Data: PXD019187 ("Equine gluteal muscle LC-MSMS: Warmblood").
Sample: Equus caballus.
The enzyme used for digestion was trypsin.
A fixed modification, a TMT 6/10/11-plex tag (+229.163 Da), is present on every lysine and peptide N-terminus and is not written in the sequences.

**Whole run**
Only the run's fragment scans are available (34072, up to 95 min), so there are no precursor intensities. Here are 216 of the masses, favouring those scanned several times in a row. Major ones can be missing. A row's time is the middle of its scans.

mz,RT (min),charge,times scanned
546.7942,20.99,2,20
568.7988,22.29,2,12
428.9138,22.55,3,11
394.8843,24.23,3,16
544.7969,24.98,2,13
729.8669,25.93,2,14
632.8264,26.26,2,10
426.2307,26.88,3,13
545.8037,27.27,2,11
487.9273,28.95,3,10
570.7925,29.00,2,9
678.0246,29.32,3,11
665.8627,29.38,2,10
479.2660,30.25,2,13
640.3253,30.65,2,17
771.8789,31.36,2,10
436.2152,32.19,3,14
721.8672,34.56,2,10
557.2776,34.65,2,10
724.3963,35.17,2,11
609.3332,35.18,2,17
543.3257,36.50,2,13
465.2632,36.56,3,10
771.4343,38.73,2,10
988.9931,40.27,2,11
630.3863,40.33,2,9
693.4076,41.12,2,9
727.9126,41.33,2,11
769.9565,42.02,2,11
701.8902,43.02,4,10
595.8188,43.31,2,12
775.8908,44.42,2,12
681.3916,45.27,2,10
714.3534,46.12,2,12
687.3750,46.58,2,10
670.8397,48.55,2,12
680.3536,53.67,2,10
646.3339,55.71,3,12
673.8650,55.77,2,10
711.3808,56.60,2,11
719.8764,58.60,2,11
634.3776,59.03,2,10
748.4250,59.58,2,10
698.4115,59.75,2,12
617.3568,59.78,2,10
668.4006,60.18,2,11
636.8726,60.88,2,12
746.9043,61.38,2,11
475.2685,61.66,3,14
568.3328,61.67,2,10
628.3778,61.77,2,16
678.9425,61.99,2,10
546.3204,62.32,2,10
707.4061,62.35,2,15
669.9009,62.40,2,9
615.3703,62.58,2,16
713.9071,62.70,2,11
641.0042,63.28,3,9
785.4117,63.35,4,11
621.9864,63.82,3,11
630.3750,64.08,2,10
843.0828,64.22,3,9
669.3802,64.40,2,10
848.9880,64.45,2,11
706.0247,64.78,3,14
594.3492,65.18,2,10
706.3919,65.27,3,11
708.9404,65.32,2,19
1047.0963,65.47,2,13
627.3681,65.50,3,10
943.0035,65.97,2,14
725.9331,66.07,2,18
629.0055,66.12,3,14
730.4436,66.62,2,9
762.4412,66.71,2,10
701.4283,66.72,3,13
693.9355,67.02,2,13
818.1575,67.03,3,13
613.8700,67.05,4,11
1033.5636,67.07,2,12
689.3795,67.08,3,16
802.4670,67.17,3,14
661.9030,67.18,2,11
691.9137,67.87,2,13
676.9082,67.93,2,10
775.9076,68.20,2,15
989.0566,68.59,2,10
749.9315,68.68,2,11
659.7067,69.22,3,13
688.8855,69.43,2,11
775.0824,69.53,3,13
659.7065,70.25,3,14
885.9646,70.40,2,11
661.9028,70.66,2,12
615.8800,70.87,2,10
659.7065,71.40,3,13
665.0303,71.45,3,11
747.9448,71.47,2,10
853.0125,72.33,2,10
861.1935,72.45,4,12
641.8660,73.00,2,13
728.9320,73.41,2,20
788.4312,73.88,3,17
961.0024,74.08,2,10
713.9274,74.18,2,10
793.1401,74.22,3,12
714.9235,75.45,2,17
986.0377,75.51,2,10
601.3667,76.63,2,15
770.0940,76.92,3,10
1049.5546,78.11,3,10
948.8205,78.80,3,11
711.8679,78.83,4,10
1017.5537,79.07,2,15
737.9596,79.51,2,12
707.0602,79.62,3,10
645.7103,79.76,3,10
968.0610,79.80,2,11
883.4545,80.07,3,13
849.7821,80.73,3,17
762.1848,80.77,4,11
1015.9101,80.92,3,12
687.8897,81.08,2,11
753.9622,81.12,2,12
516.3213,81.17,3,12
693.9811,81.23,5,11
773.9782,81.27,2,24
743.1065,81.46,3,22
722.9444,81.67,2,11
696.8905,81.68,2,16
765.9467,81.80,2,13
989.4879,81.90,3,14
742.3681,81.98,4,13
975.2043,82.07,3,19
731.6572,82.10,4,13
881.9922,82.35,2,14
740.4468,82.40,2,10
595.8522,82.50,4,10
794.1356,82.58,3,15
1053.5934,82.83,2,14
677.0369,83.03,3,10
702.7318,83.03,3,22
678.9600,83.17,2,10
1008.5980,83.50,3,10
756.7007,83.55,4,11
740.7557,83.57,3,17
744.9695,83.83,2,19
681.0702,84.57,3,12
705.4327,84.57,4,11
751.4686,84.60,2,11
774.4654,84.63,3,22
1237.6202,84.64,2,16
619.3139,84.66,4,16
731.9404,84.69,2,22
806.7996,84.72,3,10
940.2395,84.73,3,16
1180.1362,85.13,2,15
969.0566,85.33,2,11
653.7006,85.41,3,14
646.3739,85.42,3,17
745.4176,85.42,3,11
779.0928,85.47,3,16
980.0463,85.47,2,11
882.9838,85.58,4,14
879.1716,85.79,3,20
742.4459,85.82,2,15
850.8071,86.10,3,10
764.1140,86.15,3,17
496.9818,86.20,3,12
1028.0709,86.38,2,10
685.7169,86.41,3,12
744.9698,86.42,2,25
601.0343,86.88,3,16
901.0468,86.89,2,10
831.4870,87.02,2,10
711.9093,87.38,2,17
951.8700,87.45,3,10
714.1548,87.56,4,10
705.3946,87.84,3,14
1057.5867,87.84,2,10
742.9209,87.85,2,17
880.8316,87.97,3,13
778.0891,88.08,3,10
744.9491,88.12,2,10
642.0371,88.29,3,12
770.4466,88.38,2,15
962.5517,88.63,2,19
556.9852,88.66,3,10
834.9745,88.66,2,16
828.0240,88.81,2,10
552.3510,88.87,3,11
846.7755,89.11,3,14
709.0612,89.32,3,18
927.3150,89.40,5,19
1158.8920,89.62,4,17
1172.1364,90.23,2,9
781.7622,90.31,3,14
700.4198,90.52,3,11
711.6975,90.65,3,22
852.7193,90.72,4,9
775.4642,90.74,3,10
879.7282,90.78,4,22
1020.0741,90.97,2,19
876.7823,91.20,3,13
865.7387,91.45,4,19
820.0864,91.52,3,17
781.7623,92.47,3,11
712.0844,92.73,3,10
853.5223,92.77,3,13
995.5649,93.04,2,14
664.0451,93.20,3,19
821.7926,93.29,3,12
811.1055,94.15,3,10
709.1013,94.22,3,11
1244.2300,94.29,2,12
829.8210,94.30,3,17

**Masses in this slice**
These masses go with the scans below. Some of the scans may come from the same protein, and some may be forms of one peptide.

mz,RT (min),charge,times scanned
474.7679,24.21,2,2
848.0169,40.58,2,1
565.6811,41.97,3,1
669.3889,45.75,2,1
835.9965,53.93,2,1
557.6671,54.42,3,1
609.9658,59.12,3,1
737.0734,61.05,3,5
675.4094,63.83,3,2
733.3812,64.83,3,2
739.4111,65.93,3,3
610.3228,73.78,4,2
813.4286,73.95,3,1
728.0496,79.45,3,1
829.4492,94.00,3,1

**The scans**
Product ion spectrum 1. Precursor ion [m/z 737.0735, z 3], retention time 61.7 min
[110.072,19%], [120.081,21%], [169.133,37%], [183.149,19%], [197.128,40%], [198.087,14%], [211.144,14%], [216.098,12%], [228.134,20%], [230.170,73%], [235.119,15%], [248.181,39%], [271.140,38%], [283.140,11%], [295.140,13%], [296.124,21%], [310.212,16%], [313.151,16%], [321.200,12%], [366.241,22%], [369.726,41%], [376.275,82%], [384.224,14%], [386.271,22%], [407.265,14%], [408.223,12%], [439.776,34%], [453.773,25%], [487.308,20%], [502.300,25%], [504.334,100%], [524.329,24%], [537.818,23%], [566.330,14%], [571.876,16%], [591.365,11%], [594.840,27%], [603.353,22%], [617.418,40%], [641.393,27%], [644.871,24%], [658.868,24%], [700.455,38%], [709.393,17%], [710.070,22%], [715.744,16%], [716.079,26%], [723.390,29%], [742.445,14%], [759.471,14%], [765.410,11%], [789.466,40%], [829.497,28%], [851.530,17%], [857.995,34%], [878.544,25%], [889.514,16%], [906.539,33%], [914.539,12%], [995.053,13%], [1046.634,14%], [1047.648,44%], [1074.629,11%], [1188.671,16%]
Fragment assignments: 376.275: y1 +K | 504.334: y2 +Q | 617.418: y3 +L | 386.271: b1 +R | 759.471: b4 +IPY | 906.539: b5 +F | 453.773: b5^2+ | 502.300: b6^2+ +P | 1074.629: b7 +A | 537.818: b7^2+ | 1188.671: b8 +N | 594.840: b8^2+ | 658.868: b9^2+ +Q | 723.390: b10^2+ +E | 487.308: y2-NH3 | 700.455: y4-CH4SO | 829.497: y5-CH4SO | 742.445: b4-NH3 | 889.514: b5-NH3 | 878.544: a5 | 1046.634: a7 | 715.744: parent-CH4SO^3+ | 283.140: int. PAN | 120.081: immonium F | 230.170: intact tag | 716.079: parent-CH4SO^3+ iso1
Leading candidate: RIPYFPANQEM[Oxidation]LQK
Posterior probability: 99%

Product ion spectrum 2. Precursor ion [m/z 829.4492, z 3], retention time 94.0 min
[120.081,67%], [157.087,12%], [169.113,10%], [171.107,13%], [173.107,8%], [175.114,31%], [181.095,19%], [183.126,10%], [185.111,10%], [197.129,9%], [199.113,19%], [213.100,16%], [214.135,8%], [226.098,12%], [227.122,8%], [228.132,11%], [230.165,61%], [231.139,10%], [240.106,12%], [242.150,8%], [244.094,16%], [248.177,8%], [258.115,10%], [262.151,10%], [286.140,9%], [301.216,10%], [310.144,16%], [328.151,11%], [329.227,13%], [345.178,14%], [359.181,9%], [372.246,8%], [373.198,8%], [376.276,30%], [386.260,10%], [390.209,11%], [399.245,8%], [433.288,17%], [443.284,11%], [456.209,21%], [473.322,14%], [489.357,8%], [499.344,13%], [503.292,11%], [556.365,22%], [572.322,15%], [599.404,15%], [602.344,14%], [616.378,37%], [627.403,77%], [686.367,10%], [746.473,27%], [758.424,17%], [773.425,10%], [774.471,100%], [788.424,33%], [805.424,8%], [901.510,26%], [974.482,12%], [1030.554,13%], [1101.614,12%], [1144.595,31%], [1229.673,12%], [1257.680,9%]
Fragment assignments: 262.151: y2 +SR | 390.209: y3 +Q | 503.292: y4 +L | 616.378: y5 +L | 788.424: y7 +GD | 901.510: y8 +I | 1030.554: y9 +E | 1144.595: y10 +N | 1257.680: y11 +I | 386.260: b2 +VG | 499.344: b3 +I | 556.365: b4 +G | 627.403: b5 +A | 774.471: b6 +F | 1101.614: b9 +PTE | 1229.673: b10 +Q | 599.404: a5 | 746.473: a6 | 228.132: int. IN | 242.150: int. QI | 244.094: int. NE | 286.140: int. IGD | 328.151: int. PTE | 456.209: int. PTEQ | 120.081: immonium F
Leading candidate: VGIGAFPTEQINEIGDLLQSR
Posterior probability: 99%

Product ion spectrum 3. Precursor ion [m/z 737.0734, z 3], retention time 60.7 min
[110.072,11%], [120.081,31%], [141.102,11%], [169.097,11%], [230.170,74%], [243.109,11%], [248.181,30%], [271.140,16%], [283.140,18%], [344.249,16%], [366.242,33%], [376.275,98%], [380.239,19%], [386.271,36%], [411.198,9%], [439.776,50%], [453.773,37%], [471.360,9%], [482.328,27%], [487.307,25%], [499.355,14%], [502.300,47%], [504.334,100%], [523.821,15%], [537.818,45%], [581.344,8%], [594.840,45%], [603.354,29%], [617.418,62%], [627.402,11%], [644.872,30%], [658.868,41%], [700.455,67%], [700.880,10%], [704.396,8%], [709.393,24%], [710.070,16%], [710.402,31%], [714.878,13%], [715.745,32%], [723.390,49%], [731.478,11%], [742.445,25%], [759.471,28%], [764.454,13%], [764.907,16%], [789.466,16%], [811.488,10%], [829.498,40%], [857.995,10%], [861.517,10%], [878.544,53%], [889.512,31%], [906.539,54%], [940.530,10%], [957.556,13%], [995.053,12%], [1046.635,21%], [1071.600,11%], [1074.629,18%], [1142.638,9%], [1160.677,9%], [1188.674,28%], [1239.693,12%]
Same precursor as scan 1. Recurring here: that scan's b7^2+, b8, b8^2+, b9^2+, b10^2+, y1, y2 and y3.
Fragment assignments: 376.275: y1 +K | 504.334: y2 +Q | 617.418: y3 +L | 764.454: y4 +M[Oxidation] | 386.271: b1 +R | 499.355: b2 +I | 759.471: b4 +PY | 380.239: b4^2+ | 906.539: b5 +F | 453.773: b5^2+ | 502.300: b6^2+ +P | 1074.629: b7 +A | 537.818: b7^2+ | 1188.674: b8 +N | 594.840: b8^2+ | 658.868: b9^2+ +Q | 723.390: b10^2+ +E | 487.307: y2-NH3 | 700.455: y4-CH4SO | 829.498: y5-CH4SO | 957.556: y6-CH4SO | 1071.600: y7-CH4SO | 1142.638: y8-CH4SO | 1239.693: y9-CH4SO | 482.328: b2-NH3 | 742.445: b4-NH3 | 889.512: b5-NH3 | 714.878: b10-NH3^2+ | 471.360: a2 | 731.478: a4 | 878.544: a5 | 1046.635: a7 | 1160.677: a8 | 715.745: parent-CH4SO^3+ | 141.102: int. PA-CO | 169.097: int. PA | 243.109: int. NQ | 283.140: int. PAN | 411.198: int. PANQ | 120.081: immonium F | 230.170: intact tag
Leading candidate: RIPYFPANQEM[Oxidation]LQK
Posterior probability: 99%

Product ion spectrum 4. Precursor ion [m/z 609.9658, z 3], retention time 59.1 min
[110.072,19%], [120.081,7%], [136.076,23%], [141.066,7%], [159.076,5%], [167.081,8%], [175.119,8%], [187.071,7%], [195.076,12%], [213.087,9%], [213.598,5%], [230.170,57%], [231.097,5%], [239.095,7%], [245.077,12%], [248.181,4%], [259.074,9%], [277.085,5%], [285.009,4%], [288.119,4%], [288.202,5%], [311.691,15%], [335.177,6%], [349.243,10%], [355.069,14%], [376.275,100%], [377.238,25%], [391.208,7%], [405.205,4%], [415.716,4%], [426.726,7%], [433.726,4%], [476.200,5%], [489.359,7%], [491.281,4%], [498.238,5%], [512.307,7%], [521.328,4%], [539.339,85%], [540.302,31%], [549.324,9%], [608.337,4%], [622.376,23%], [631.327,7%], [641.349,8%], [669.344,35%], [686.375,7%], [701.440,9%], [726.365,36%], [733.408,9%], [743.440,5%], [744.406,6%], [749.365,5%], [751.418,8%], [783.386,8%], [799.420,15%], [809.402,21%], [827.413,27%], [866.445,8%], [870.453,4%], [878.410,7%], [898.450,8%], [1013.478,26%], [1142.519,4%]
Fragment assignments: 376.275: y1 +K | 539.339: y2 +Y | 686.375: y3 +M[Oxidation] | 377.238: b1 +F | 540.302: b2 +Y | 669.344: b3 +E | 726.365: b4 +G | 827.413: b5 +T | 898.450: b6 +A | 1013.478: b7 +D | 1142.519: b8 +E | 521.328: y2-H2O | 622.376: y3-CH4SO | 335.177: y3-NH3^2+ | 751.418: y4-CH4SO | 866.445: y5-CH4SO | 809.402: b5-H2O | 349.243: a1 | 512.307: a2 | 641.349: a3 | 799.420: a5 | 870.453: a6 | 141.066: int. GT-H2O | 159.076: int. GT | 187.071: int. EG | 245.077: int. DE | 259.074: int. EM[Oxidation]-H2O | 277.085: int. EM[Oxidation] | 288.119: int. EGT | 120.081: immonium F | 136.076: immonium Y | 230.170: intact tag
Leading candidate: FYEGTADEM[Oxidation]YK
Posterior probability: 99%

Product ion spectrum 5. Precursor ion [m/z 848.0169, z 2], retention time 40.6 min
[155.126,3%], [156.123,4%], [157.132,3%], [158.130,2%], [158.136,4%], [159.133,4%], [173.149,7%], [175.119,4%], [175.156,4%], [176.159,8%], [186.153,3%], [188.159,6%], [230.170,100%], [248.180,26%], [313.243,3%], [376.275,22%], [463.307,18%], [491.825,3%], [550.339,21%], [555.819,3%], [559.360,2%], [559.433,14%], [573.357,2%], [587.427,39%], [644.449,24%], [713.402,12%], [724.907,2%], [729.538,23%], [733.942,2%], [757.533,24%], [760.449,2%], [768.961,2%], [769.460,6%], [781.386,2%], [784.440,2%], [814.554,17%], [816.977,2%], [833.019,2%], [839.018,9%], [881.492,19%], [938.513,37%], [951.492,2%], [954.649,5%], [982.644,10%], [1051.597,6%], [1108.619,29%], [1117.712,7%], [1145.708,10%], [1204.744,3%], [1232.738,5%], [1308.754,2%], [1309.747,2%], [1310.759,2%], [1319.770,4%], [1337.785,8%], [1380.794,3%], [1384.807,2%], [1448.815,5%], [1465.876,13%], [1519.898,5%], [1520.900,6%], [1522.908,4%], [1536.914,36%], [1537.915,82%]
Fragment assignments: 376.275: y1 +K | 463.307: y2 +S | 550.339: y3 +S | 713.402: y4 +Y | 784.440: y5 +A | 881.492: y6 +P | 938.513: y7 +G | 1051.597: y8 +I | 1108.619: y9 +G | 587.427: b1 +K | 644.449: b2 +G | 757.533: b3 +I | 814.554: b4 +G | 982.644: b6 +PA | 491.825: b6^2+ | 1145.708: b7 +Y | 573.357: b7^2+ | 1232.738: b8 +S | 1319.770: b9 +S | 559.433: a1 | 729.538: a3 | 954.649: a6 | 1117.712: a7 | 1204.744: a8 | 839.018: parent-H2O^2+ | 230.170: intact tag
Leading candidate: KGIGPAYSSK
Posterior probability: 99%

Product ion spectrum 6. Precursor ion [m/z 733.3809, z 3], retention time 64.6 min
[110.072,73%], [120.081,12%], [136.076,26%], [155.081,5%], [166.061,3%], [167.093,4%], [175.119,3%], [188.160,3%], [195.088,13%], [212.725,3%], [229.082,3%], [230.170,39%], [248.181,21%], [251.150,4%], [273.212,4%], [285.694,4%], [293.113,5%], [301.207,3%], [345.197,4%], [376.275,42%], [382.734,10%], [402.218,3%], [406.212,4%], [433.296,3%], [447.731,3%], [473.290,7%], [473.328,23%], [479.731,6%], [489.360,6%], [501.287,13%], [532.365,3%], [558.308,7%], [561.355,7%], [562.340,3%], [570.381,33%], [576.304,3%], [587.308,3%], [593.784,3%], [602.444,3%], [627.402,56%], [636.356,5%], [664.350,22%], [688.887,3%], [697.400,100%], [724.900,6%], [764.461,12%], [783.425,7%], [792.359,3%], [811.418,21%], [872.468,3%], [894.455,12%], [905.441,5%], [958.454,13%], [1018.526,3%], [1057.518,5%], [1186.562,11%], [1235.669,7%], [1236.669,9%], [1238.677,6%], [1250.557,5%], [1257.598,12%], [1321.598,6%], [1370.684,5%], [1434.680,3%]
Fragment assignments: 376.275: y1 +K | 473.328: y2 +P | 570.381: y3 +P | 285.694: y3^2+ | 627.402: y4 +G | 764.461: y5 +H | 382.734: y5^2+ | 345.197: b1 +D | 402.218: b2 +G | 501.287: b3 +V | 664.350: b4 +Y | 811.418: b5 +F | 958.454: b6 +M[Oxidation] | 1250.557: b8 +YE | 1321.598: b9 +A | 1434.680: b10 +L | 894.455: b6-CH4SO | 1057.518: b7-CH4SO | 1186.562: b8-CH4SO | 1257.598: b9-CH4SO | 1370.684: b10-CH4SO | 473.290: a3 | 636.356: a4 | 783.425: a5 | 155.081: int. GP | 167.093: int. HG-CO | 195.088: int. HG | 251.150: int. LH | 293.113: int. YE | 110.072: immonium H | 120.081: immonium F | 136.076: immonium Y | 230.170: intact tag
Leading candidate: DGVYFM[Oxidation]YEALHGPPK
Posterior probability: 99%

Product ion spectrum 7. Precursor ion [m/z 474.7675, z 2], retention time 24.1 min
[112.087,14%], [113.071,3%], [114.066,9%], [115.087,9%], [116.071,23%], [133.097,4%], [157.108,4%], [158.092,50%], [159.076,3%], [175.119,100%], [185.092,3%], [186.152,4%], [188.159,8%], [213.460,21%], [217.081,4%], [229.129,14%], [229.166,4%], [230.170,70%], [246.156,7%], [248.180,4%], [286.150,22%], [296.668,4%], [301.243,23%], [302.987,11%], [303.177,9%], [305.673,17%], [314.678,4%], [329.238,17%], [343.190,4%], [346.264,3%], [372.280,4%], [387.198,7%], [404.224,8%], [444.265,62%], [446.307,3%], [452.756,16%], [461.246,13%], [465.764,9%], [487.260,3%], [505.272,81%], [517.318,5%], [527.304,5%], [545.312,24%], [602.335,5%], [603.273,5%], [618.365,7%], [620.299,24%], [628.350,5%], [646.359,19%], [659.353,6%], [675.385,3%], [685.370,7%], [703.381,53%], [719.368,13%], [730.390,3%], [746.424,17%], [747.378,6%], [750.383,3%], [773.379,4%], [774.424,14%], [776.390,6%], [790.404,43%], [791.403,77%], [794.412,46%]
Fragment assignments: 175.119: y1 +R | 246.156: y2 +A | 303.177: y3 +G | 404.224: y4 +T | 505.272: y5 +T | 620.299: y6 +D | 329.238: b1 +V | 444.265: b2 +D | 545.312: b3 +T | 646.359: b4 +T | 703.381: b5 +G | 774.424: b6 +A | 157.108: y1-H2O | 158.092: y1-NH3 | 229.129: y2-NH3 | 286.150: y3-NH3 | 387.198: y4-NH3 | 487.260: y5-H2O | 603.273: y6-NH3 | 527.304: b3-H2O | 628.350: b4-H2O | 685.370: b5-H2O | 301.243: a1 | 517.318: a3 | 618.365: a4 | 675.385: a5 | 746.424: a6 | 465.764: parent-H2O^2+ | 159.076: int. TG | 217.081: int. DT | 112.087: immonium R-NH3 | 230.170: intact tag
Leading candidate: VDTTGAR
Posterior probability: 99%

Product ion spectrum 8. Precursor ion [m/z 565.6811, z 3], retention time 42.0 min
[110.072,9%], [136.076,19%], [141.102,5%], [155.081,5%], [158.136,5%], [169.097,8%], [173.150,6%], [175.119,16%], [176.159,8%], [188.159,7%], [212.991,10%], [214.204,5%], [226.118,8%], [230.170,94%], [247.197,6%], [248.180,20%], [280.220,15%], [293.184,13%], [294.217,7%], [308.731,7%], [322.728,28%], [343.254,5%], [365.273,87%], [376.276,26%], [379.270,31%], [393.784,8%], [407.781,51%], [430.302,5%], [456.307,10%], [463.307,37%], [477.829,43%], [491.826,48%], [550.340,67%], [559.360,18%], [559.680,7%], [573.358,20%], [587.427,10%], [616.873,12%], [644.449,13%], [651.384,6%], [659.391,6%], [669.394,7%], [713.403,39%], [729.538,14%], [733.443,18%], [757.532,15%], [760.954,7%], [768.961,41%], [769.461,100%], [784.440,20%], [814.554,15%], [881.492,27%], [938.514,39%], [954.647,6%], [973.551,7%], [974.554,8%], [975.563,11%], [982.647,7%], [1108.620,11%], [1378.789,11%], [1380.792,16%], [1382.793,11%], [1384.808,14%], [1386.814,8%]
The same neutral mass as scan 5, in a different charge state. The peaks in common include scan 5's y1, y2, y3, y4, y5, y6, y7 and y9.
Fragment assignments: 376.276: y1 +K | 463.307: y2 +S | 550.340: y3 +S | 713.403: y4 +Y | 784.440: y5 +A | 881.492: y6 +P | 938.514: y7 +G | 1108.620: y9 +GI | 587.427: b1 +K | 294.217: b1^2+ | 644.449: b2 +G | 322.728: b2^2+ | 757.532: b3 +I | 379.270: b3^2+ | 814.554: b4 +G | 407.781: b4^2+ | 456.307: b5^2+ +P | 982.647: b6 +A | 491.826: b6^2+ | 573.358: b7^2+ +Y | 616.873: b8^2+ +S | 651.384: b9-H2O^2+ | 729.538: a3 | 954.647: a6 | 559.680: parent-H2O^3+ | 141.102: int. PA-CO | 155.081: int. GP | 169.097: int. PA | 226.118: int. GPA | 136.076: immonium Y | 230.170: intact tag
Leading candidate: KGIGPAYSSK
Posterior probability: 99%

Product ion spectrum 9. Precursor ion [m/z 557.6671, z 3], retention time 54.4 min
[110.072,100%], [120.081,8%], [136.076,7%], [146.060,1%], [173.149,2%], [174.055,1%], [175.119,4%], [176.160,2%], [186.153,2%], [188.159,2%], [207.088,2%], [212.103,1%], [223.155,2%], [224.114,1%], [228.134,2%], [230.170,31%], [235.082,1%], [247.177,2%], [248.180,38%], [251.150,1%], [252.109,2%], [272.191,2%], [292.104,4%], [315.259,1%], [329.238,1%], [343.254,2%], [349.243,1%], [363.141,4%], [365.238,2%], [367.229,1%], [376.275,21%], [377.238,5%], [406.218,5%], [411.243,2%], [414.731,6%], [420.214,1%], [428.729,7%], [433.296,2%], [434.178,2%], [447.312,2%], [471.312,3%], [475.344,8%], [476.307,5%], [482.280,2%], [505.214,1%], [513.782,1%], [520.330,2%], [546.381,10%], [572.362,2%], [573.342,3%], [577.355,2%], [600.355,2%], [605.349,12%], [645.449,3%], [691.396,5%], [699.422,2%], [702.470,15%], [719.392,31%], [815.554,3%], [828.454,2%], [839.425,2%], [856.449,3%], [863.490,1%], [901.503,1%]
Fragment assignments: 376.275: y1 +K | 475.344: y2 +V | 546.381: y3 +A | 645.449: y4 +V | 702.470: y5 +G | 815.554: y6 +I | 377.238: b1 +F | 476.307: b2 +V | 605.349: b3 +E | 719.392: b4 +N | 856.449: b5 +H | 428.729: b5^2+ | 513.782: b7^2+ +IG | 839.425: b5-NH3 | 420.214: b5-NH3^2+ | 349.243: a1 | 577.355: a3 | 691.396: a4 | 828.454: a5 | 223.155: int. HI-CO | 224.114: int. NH-CO | 228.134: int. GVA | 251.150: int. HI | 252.109: int. NH | 110.072: immonium H | 120.081: immonium F | 230.170: intact tag
Leading candidate: FVENHIGVAVK
Posterior probability: 99%

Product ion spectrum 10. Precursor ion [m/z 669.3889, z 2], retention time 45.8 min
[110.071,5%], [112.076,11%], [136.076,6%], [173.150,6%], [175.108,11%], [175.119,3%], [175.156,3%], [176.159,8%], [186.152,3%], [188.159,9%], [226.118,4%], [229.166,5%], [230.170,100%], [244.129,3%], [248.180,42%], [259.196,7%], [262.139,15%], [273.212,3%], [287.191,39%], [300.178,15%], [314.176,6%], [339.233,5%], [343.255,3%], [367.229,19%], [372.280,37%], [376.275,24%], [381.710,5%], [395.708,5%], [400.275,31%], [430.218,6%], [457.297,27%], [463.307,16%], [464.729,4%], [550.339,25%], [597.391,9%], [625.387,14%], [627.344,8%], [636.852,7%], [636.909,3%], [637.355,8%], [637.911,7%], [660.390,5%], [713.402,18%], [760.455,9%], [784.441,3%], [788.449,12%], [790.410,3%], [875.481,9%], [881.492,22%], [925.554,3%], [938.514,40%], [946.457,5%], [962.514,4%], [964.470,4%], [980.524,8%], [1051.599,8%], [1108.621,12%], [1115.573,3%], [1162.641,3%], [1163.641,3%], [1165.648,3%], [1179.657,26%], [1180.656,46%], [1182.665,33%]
Against scan 5, this peptide measures about 357.26 Da lighter. Shared peaks include scan 5's y1, y2, y3, y4, y5, y6, y7 and y8. Moved by the same mass: that scan's b2 to 287.191 (b1 here), b3 to 400.275 (b2 here), b4 to 457.297 (b3 here), b6 to 625.387 (b5 here), b7 to 788.449 (b6 here).
Fragment assignments: 376.275: y1 +K | 463.307: y2 +S | 550.339: y3 +S | 713.402: y4 +Y | 784.441: y5 +A | 881.492: y6 +P | 938.514: y7 +G | 1051.599: y8 +I | 287.191: b1 +G | 400.275: b2 +I | 457.297: b3 +G | 625.387: b5 +PA | 788.449: b6 +Y | 875.481: b7 +S | 962.514: b8 +S | 259.196: a1 | 372.280: a2 | 597.391: a5 | 760.455: a6 | 660.390: parent-H2O^2+ | 226.118: int. GPA | 136.076: immonium Y | 230.170: intact tag
Leading candidate: GIGPAYSSK
Posterior probability: 99%

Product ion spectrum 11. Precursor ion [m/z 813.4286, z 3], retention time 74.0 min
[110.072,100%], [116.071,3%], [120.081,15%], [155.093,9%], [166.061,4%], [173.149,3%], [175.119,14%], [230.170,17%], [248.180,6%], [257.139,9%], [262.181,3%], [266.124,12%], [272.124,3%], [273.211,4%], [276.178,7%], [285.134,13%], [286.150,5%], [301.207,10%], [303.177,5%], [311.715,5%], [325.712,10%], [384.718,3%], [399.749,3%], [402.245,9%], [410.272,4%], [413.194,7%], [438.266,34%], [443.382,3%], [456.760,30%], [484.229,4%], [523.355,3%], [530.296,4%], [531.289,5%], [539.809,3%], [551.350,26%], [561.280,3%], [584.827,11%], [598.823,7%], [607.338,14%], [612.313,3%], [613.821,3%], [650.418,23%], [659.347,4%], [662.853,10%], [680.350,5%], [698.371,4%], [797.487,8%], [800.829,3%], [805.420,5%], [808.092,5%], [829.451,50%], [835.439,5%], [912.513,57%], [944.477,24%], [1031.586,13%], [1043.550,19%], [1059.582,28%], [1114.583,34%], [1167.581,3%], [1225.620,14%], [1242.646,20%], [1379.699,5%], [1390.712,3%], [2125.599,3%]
Fragment assignments: 175.119: y1 +R | 303.177: y2 +Q | 402.245: y3 +V | 531.289: y4 +E | 659.347: y5 +Q | 829.451: y7 +GL | 944.477: y8 +D | 1043.550: y9 +V | 1114.583: y10 +A | 1242.646: y11 +Q | 1379.699: y12 +H | 301.207: b1 +A | 438.266: b2 +H | 551.350: b3 +L | 276.178: b3^2+ | 650.418: b4 +V | 325.712: b4^2+ | 797.487: b5 +F | 912.513: b6 +D | 456.760: b6^2+ | 1059.582: b7 +F | 530.296: b7^2+ | 598.823: b8^2+ +H | 662.853: b9^2+ +Q | 698.371: b10^2+ +A | 805.420: b12^2+ +VD | 286.150: y2-NH3 | 257.139: y4-H2O^2+ | 1225.620: y11-NH3 | 273.211: a1 | 410.272: a2 | 523.355: a3 | 1031.586: a7 | 266.124: int. HQ | 272.124: int. VDG | 285.134: int. FH | 413.194: int. FHQ | 484.229: int. FHQA | 110.072: immonium H | 120.081: immonium F | 230.170: intact tag
Leading candidate: AHLVFDFHQAVDGLQEVQR
Posterior probability: 99%

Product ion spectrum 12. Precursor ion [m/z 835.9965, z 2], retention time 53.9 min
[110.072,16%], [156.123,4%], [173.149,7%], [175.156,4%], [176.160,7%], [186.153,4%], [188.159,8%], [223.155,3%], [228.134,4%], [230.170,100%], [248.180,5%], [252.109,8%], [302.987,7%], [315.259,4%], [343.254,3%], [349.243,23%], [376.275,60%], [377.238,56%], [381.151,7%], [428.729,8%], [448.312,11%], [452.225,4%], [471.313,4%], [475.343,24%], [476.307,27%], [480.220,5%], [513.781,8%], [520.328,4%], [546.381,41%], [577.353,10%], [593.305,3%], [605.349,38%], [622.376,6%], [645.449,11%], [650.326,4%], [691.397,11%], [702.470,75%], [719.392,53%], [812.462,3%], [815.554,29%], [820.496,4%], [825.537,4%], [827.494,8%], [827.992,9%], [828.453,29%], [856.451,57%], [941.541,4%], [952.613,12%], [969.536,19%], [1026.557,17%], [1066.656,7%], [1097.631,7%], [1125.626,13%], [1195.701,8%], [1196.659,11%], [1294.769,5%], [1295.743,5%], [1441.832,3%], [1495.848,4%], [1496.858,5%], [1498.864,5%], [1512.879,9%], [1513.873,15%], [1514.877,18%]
Same neutral mass as scan 9, at another charge and at about the same time. The peaks in common include scan 9's b5^2+, b7^2+, y1, y2, y3, y4, y5 and y6.
Fragment assignments: 376.275: y1 +K | 475.343: y2 +V | 546.381: y3 +A | 645.449: y4 +V | 702.470: y5 +G | 815.554: y6 +I | 952.613: y7 +H | 1066.656: y8 +N | 1195.701: y9 +E | 1294.769: y10 +V | 377.238: b1 +F | 476.307: b2 +V | 605.349: b3 +E | 719.392: b4 +N | 856.451: b5 +H | 428.729: b5^2+ | 969.536: b6 +I | 1026.557: b7 +G | 513.781: b7^2+ | 1125.626: b8 +V | 1196.659: b9 +A | 349.243: a1 | 448.312: a2 | 577.353: a3 | 691.397: a4 | 828.453: a5 | 941.541: a6 | 1097.631: a8 | 827.494: parent-NH3^2+ | 228.134: int. GVA | 252.109: int. NH | 381.151: int. ENH | 480.220: int. VENH | 110.072: immonium H | 230.170: intact tag | 827.992: parent-NH3^2+ iso1
Leading candidate: FVENHIGVAVK
Posterior probability: 99%

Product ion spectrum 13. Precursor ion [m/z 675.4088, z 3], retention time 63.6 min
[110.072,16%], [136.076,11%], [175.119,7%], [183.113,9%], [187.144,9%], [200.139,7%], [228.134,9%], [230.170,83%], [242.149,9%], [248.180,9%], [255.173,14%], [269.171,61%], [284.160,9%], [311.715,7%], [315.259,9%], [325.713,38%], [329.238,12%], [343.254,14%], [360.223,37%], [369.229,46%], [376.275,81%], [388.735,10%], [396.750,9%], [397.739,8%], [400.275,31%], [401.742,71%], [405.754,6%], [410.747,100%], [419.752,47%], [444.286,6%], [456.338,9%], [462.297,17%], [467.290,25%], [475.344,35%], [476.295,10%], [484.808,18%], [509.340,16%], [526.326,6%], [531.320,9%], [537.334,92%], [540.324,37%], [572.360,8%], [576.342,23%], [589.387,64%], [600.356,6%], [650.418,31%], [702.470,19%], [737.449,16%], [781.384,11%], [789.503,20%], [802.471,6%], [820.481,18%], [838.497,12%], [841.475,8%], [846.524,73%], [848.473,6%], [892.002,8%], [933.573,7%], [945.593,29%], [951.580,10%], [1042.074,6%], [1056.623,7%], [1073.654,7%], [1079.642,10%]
Fragment assignments: 376.275: y1 +K | 475.344: y2 +V | 589.387: y3 +N | 702.470: y4 +L | 789.503: y5 +S | 846.524: y6 +G | 945.593: y7 +V | 1073.654: y8 +Q | 329.238: b1 +V | 400.275: b2 +A | 537.334: b3 +H | 269.171: b3^2+ | 650.418: b4 +L | 325.713: b4^2+ | 737.449: b5 +S | 369.229: b5^2+ | 838.497: b6 +T | 419.752: b6^2+ | 951.580: b7 +L | 476.295: b7^2+ | 1079.642: b8 +Q | 540.324: b8^2+ | 572.360: y3-NH3 | 1056.623: y8-NH3 | 360.223: b5-H2O^2+ | 820.481: b6-H2O | 410.747: b6-H2O^2+ | 933.573: b7-H2O | 467.290: b7-H2O^2+ | 531.320: b8-H2O^2+ | 509.340: a3 | 200.139: int. QV-CO | 228.134: int. QV | 242.149: int. LQ | 110.072: immonium H | 230.170: intact tag
Leading candidate: VAHLSTLQVGSLNVK
Posterior probability: 99%

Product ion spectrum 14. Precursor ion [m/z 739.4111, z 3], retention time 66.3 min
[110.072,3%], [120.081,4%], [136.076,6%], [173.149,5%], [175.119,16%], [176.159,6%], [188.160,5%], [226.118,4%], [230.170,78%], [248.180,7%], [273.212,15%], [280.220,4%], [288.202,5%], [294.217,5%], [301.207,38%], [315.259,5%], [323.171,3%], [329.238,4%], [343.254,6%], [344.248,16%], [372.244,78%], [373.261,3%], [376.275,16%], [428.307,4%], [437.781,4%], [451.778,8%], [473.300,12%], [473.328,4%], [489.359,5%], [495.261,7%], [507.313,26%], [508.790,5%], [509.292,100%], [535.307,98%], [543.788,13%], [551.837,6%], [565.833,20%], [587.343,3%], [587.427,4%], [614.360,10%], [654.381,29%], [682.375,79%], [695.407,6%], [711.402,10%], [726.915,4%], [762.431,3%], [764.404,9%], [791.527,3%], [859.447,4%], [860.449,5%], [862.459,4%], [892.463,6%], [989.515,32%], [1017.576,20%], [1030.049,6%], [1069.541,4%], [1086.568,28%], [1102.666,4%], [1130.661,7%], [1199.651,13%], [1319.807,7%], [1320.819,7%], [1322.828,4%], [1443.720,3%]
Fragment assignments: 175.119: y1 +R | 288.202: y2 +I | 764.404: y6 | 892.463: y7 +Q | 989.515: y8 +P | 495.261: y8^2+ | 1086.568: y9 +P | 543.788: y9^2+ | 1199.651: y10 +L | 1443.720: y12 +ED | 587.427: b1 +K | 294.217: b1^2+ | 451.778: b3^2+ +WE | 1017.576: b4 +D | 509.292: b4^2+ | 1130.661: b5 +L | 565.833: b5^2+ | 614.360: b6^2+ +P | 726.915: b8^2+ +PQ | 762.431: b9^2+ +A | 1069.541: y9-NH3 | 1102.666: a5 | 323.171: int. PPQ | 136.076: immonium Y | 230.170: intact tag
Leading candidate: KWEDLPPQAQNYIR
Posterior probability: 99%

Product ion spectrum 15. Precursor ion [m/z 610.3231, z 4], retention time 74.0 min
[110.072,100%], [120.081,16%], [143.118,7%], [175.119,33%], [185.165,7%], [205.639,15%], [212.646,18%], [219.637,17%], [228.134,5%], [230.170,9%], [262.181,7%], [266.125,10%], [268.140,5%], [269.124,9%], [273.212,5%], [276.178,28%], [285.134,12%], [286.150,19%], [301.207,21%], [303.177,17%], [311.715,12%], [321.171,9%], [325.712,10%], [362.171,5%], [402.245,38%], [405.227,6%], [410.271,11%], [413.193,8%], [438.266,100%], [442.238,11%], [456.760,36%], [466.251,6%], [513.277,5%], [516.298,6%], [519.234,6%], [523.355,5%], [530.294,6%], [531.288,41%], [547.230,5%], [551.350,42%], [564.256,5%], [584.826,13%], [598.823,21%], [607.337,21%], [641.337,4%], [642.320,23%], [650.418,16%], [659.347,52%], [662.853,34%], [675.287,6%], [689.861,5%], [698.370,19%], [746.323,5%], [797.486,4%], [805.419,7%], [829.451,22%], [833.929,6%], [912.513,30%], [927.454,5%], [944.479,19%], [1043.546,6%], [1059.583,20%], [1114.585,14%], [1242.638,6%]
The same neutral mass as scan 11, at another charge and at about the same time. Recurring here: that scan's y3, y4, y5, y7, y8, y9, y10 and y11.
Fragment assignments: 175.119: y1 +R | 303.177: y2 +Q | 402.245: y3 +V | 531.288: y4 +E | 659.347: y5 +Q | 829.451: y7 +GL | 944.479: y8 +D | 1043.546: y9 +V | 1114.585: y10 +A | 1242.638: y11 +Q | 301.207: b1 +A | 438.266: b2 +H | 219.637: b2^2+ | 551.350: b3 +L | 276.178: b3^2+ | 650.418: b4 +V | 325.712: b4^2+ | 797.486: b5 +F | 912.513: b6 +D | 456.760: b6^2+ | 1059.583: b7 +F | 530.294: b7^2+ | 598.823: b8^2+ +H | 662.853: b9^2+ +Q | 442.238: b9^3+ | 698.370: b10^2+ +A | 805.419: b12^2+ +VD | 833.929: b13^2+ +G | 286.150: y2-NH3 | 513.277: y4-H2O | 641.337: y5-H2O | 642.320: y5-NH3 | 321.171: y5-H2O^2+ | 927.454: y8-NH3 | 689.861: b10-NH3^2+ | 273.212: a1 | 410.271: a2 | 523.355: a3 | 228.134: int. VQ | 266.125: int. HQ | 285.134: int. FH | 362.171: int. VFD | 413.193: int. FHQ | 547.230: int. FDFH | 110.072: immonium H | 120.081: immonium F | 230.170: intact tag
Leading candidate: AHLVFDFHQAVDGLQEVQR
Posterior probability: 99%

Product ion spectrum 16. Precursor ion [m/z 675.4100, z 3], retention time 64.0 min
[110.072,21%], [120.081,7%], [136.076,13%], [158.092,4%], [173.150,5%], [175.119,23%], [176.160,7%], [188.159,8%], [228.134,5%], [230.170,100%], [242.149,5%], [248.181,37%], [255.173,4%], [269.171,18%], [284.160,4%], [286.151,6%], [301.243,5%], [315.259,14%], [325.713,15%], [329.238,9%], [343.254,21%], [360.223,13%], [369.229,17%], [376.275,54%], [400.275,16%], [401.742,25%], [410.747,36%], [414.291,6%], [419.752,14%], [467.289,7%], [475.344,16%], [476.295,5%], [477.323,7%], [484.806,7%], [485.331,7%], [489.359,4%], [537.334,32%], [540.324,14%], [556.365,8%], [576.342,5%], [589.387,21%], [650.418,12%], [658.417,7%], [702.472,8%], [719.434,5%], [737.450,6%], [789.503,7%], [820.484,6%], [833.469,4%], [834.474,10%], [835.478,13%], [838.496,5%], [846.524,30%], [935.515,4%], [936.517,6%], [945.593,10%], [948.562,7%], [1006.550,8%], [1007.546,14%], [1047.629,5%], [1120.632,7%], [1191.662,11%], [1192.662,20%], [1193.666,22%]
The same precursor as scan 13 and at about the same time. Shared peaks include that scan's b8^2+, y1, y2, y3, y4, y5, y6 and y7.
Fragment assignments: 376.275: y1 +K | 475.344: y2 +V | 589.387: y3 +N | 702.472: y4 +L | 789.503: y5 +S | 846.524: y6 +G | 945.593: y7 +V | 329.238: b1 +V | 400.275: b2 +A | 537.334: b3 +H | 269.171: b3^2+ | 650.418: b4 +L | 325.713: b4^2+ | 737.450: b5 +S | 369.229: b5^2+ | 838.496: b6 +T | 419.752: b6^2+ | 476.295: b7^2+ +L | 540.324: b8^2+ +Q | 719.434: b5-H2O | 360.223: b5-H2O^2+ | 820.484: b6-H2O | 410.747: b6-H2O^2+ | 467.289: b7-H2O^2+ | 301.243: a1 | 228.134: int. QV | 242.149: int. LQ | 110.072: immonium H | 230.170: intact tag
Leading candidate: VAHLSTLQVGSLNVK
Posterior probability: 99%

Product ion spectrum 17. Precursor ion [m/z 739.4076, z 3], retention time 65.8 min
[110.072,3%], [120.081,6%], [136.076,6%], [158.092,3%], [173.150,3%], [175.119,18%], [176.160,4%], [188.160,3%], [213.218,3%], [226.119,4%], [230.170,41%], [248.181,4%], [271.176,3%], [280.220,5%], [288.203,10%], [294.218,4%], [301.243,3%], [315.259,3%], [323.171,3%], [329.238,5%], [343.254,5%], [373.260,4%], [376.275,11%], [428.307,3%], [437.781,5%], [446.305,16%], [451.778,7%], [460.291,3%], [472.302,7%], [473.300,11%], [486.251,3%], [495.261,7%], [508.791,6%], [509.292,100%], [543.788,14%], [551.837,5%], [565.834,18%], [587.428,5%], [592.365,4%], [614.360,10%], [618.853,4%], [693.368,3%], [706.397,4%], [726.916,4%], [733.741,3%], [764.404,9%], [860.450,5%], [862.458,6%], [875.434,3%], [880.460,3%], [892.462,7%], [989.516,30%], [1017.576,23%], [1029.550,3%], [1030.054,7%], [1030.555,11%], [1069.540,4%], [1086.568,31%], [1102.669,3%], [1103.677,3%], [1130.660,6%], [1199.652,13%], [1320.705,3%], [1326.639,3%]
Same precursor as scan 14. Shared peaks include scan 14's y2, y6, y7, y8, y8^2+, y9, y9^2+ and y10.
Fragment assignments: 175.119: y1 +R | 288.203: y2 +I | 693.368: y5 +QNY | 764.404: y6 +A | 892.462: y7 +Q | 989.516: y8 +P | 495.261: y8^2+ | 1086.568: y9 +P | 543.788: y9^2+ | 1199.652: y10 +L | 587.428: b1 +K | 294.218: b1^2+ | 451.778: b3^2+ +WE | 1017.576: b4 +D | 509.292: b4^2+ | 1130.660: b5 +L | 565.834: b5^2+ | 614.360: b6^2+ +P | 726.916: b8^2+ +PQ | 158.092: y1-NH3 | 271.176: y2-NH3 | 875.434: y7-NH3 | 1069.540: y9-NH3 | 1102.669: a5 | 733.741: parent-NH3^3+ | 226.119: int. PQ | 323.171: int. PPQ | 136.076: immonium Y | 230.170: intact tag | 1103.677: a5 iso1
Leading candidate: KWEDLPPQAQNYIR
Posterior probability: 99%

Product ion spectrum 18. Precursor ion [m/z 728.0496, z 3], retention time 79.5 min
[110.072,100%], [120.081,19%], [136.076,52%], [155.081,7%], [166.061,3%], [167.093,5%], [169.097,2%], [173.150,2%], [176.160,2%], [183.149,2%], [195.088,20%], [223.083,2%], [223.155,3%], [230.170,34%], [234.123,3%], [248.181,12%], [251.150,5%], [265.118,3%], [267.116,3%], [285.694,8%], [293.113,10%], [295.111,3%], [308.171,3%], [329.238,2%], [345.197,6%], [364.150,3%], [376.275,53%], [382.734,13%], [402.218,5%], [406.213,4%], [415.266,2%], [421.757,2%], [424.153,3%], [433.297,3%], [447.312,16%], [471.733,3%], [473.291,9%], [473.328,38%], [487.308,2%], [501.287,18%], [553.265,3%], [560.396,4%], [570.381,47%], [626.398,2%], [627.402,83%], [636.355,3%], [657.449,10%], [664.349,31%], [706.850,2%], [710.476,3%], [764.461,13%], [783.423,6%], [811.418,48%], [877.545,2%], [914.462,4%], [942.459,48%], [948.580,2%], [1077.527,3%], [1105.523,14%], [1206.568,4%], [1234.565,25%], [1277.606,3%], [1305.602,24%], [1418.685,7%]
Compared with scan 6, the neutral mass is about 15.99 Da lighter. Shared peaks include scan 6's b5, y1, y2, y3, y3^2+, y4, y5 and y5^2+. Shifted by that mass: that scan's b6 to 942.459, b8 to 1234.565, b9 to 1305.602, b10 to 1418.685.
Fragment assignments: 376.275: y1 +K | 473.328: y2 +P | 570.381: y3 +P | 285.694: y3^2+ | 627.402: y4 +G | 764.461: y5 +H | 382.734: y5^2+ | 877.545: y6 +L | 948.580: y7 +A | 345.197: b1 +D | 402.218: b2 +G | 501.287: b3 +V | 664.349: b4 +Y | 811.418: b5 +F | 942.459: b6 +M | 1105.523: b7 +Y | 1234.565: b8 +E | 1305.602: b9 +A | 1418.685: b10 +L | 473.291: a3 | 636.355: a4 | 783.423: a5 | 914.462: a6 | 1077.527: a7 | 1206.568: a8 | 1277.606: a9 | 155.081: int. GP | 167.093: int. HG-CO | 195.088: int. HG | 223.155: int. LH-CO | 251.150: int. LH | 265.118: int. YE-CO | 267.116: int. MY-CO | 293.113: int. YE | 295.111: int. MY | 308.171: int. LHG | 364.150: int. YEA | 424.153: int. MYE | 110.072: immonium H | 120.081: immonium F | 136.076: immonium Y | 230.170: intact tag
Leading candidate: DGVYFMYEALHGPPK
Posterior probability: 99%

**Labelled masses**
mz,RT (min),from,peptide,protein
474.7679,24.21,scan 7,VDTTGAR,ADSS1
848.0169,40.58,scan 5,KGIGPAYSSK,ADSS1
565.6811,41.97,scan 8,KGIGPAYSSK,ADSS1
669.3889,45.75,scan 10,GIGPAYSSK,ADSS1
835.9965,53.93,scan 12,FVENHIGVAVK,ADSS1
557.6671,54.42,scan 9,FVENHIGVAVK,ADSS1
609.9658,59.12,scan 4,FYEGTADEM[Oxidation]YK,HAGH
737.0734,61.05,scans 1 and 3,RIPYFPANQEM[Oxidation]LQK,ADSS1
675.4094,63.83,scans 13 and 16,VAHLSTLQVGSLNVK,HAGH
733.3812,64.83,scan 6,DGVYFM[Oxidation]YEALHGPPK,ADSS1
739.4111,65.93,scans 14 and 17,KWEDLPPQAQNYIR,ADSS1
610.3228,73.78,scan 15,AHLVFDFHQAVDGLQEVQR,ADSS1
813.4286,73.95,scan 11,AHLVFDFHQAVDGLQEVQR,ADSS1
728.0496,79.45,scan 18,DGVYFMYEALHGPPK,ADSS1
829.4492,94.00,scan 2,VGIGAFPTEQINEIGDLLQSR,ADSS1

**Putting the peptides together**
- Scans 1, 2, 3, 5, 6, 7, 8, 9, 10, 11, 12, 14, 15, 17 and 18: 9 peptides of Adenylosuccinate synthetase isozyme 1 (ADSS1, A0A3Q2GSI4). These scans cover residues 156-174, 187-196, 256-270, 327-347, 407-420 and 433-464 of its 479 residues.
- Scans 4, 13 and 16: 2 peptides of Hydroxyacylglutathione hydrolase, mitochondrial (HAGH, F7A965). These scans cover residues 167-181 and 222-232 of its 338 residues.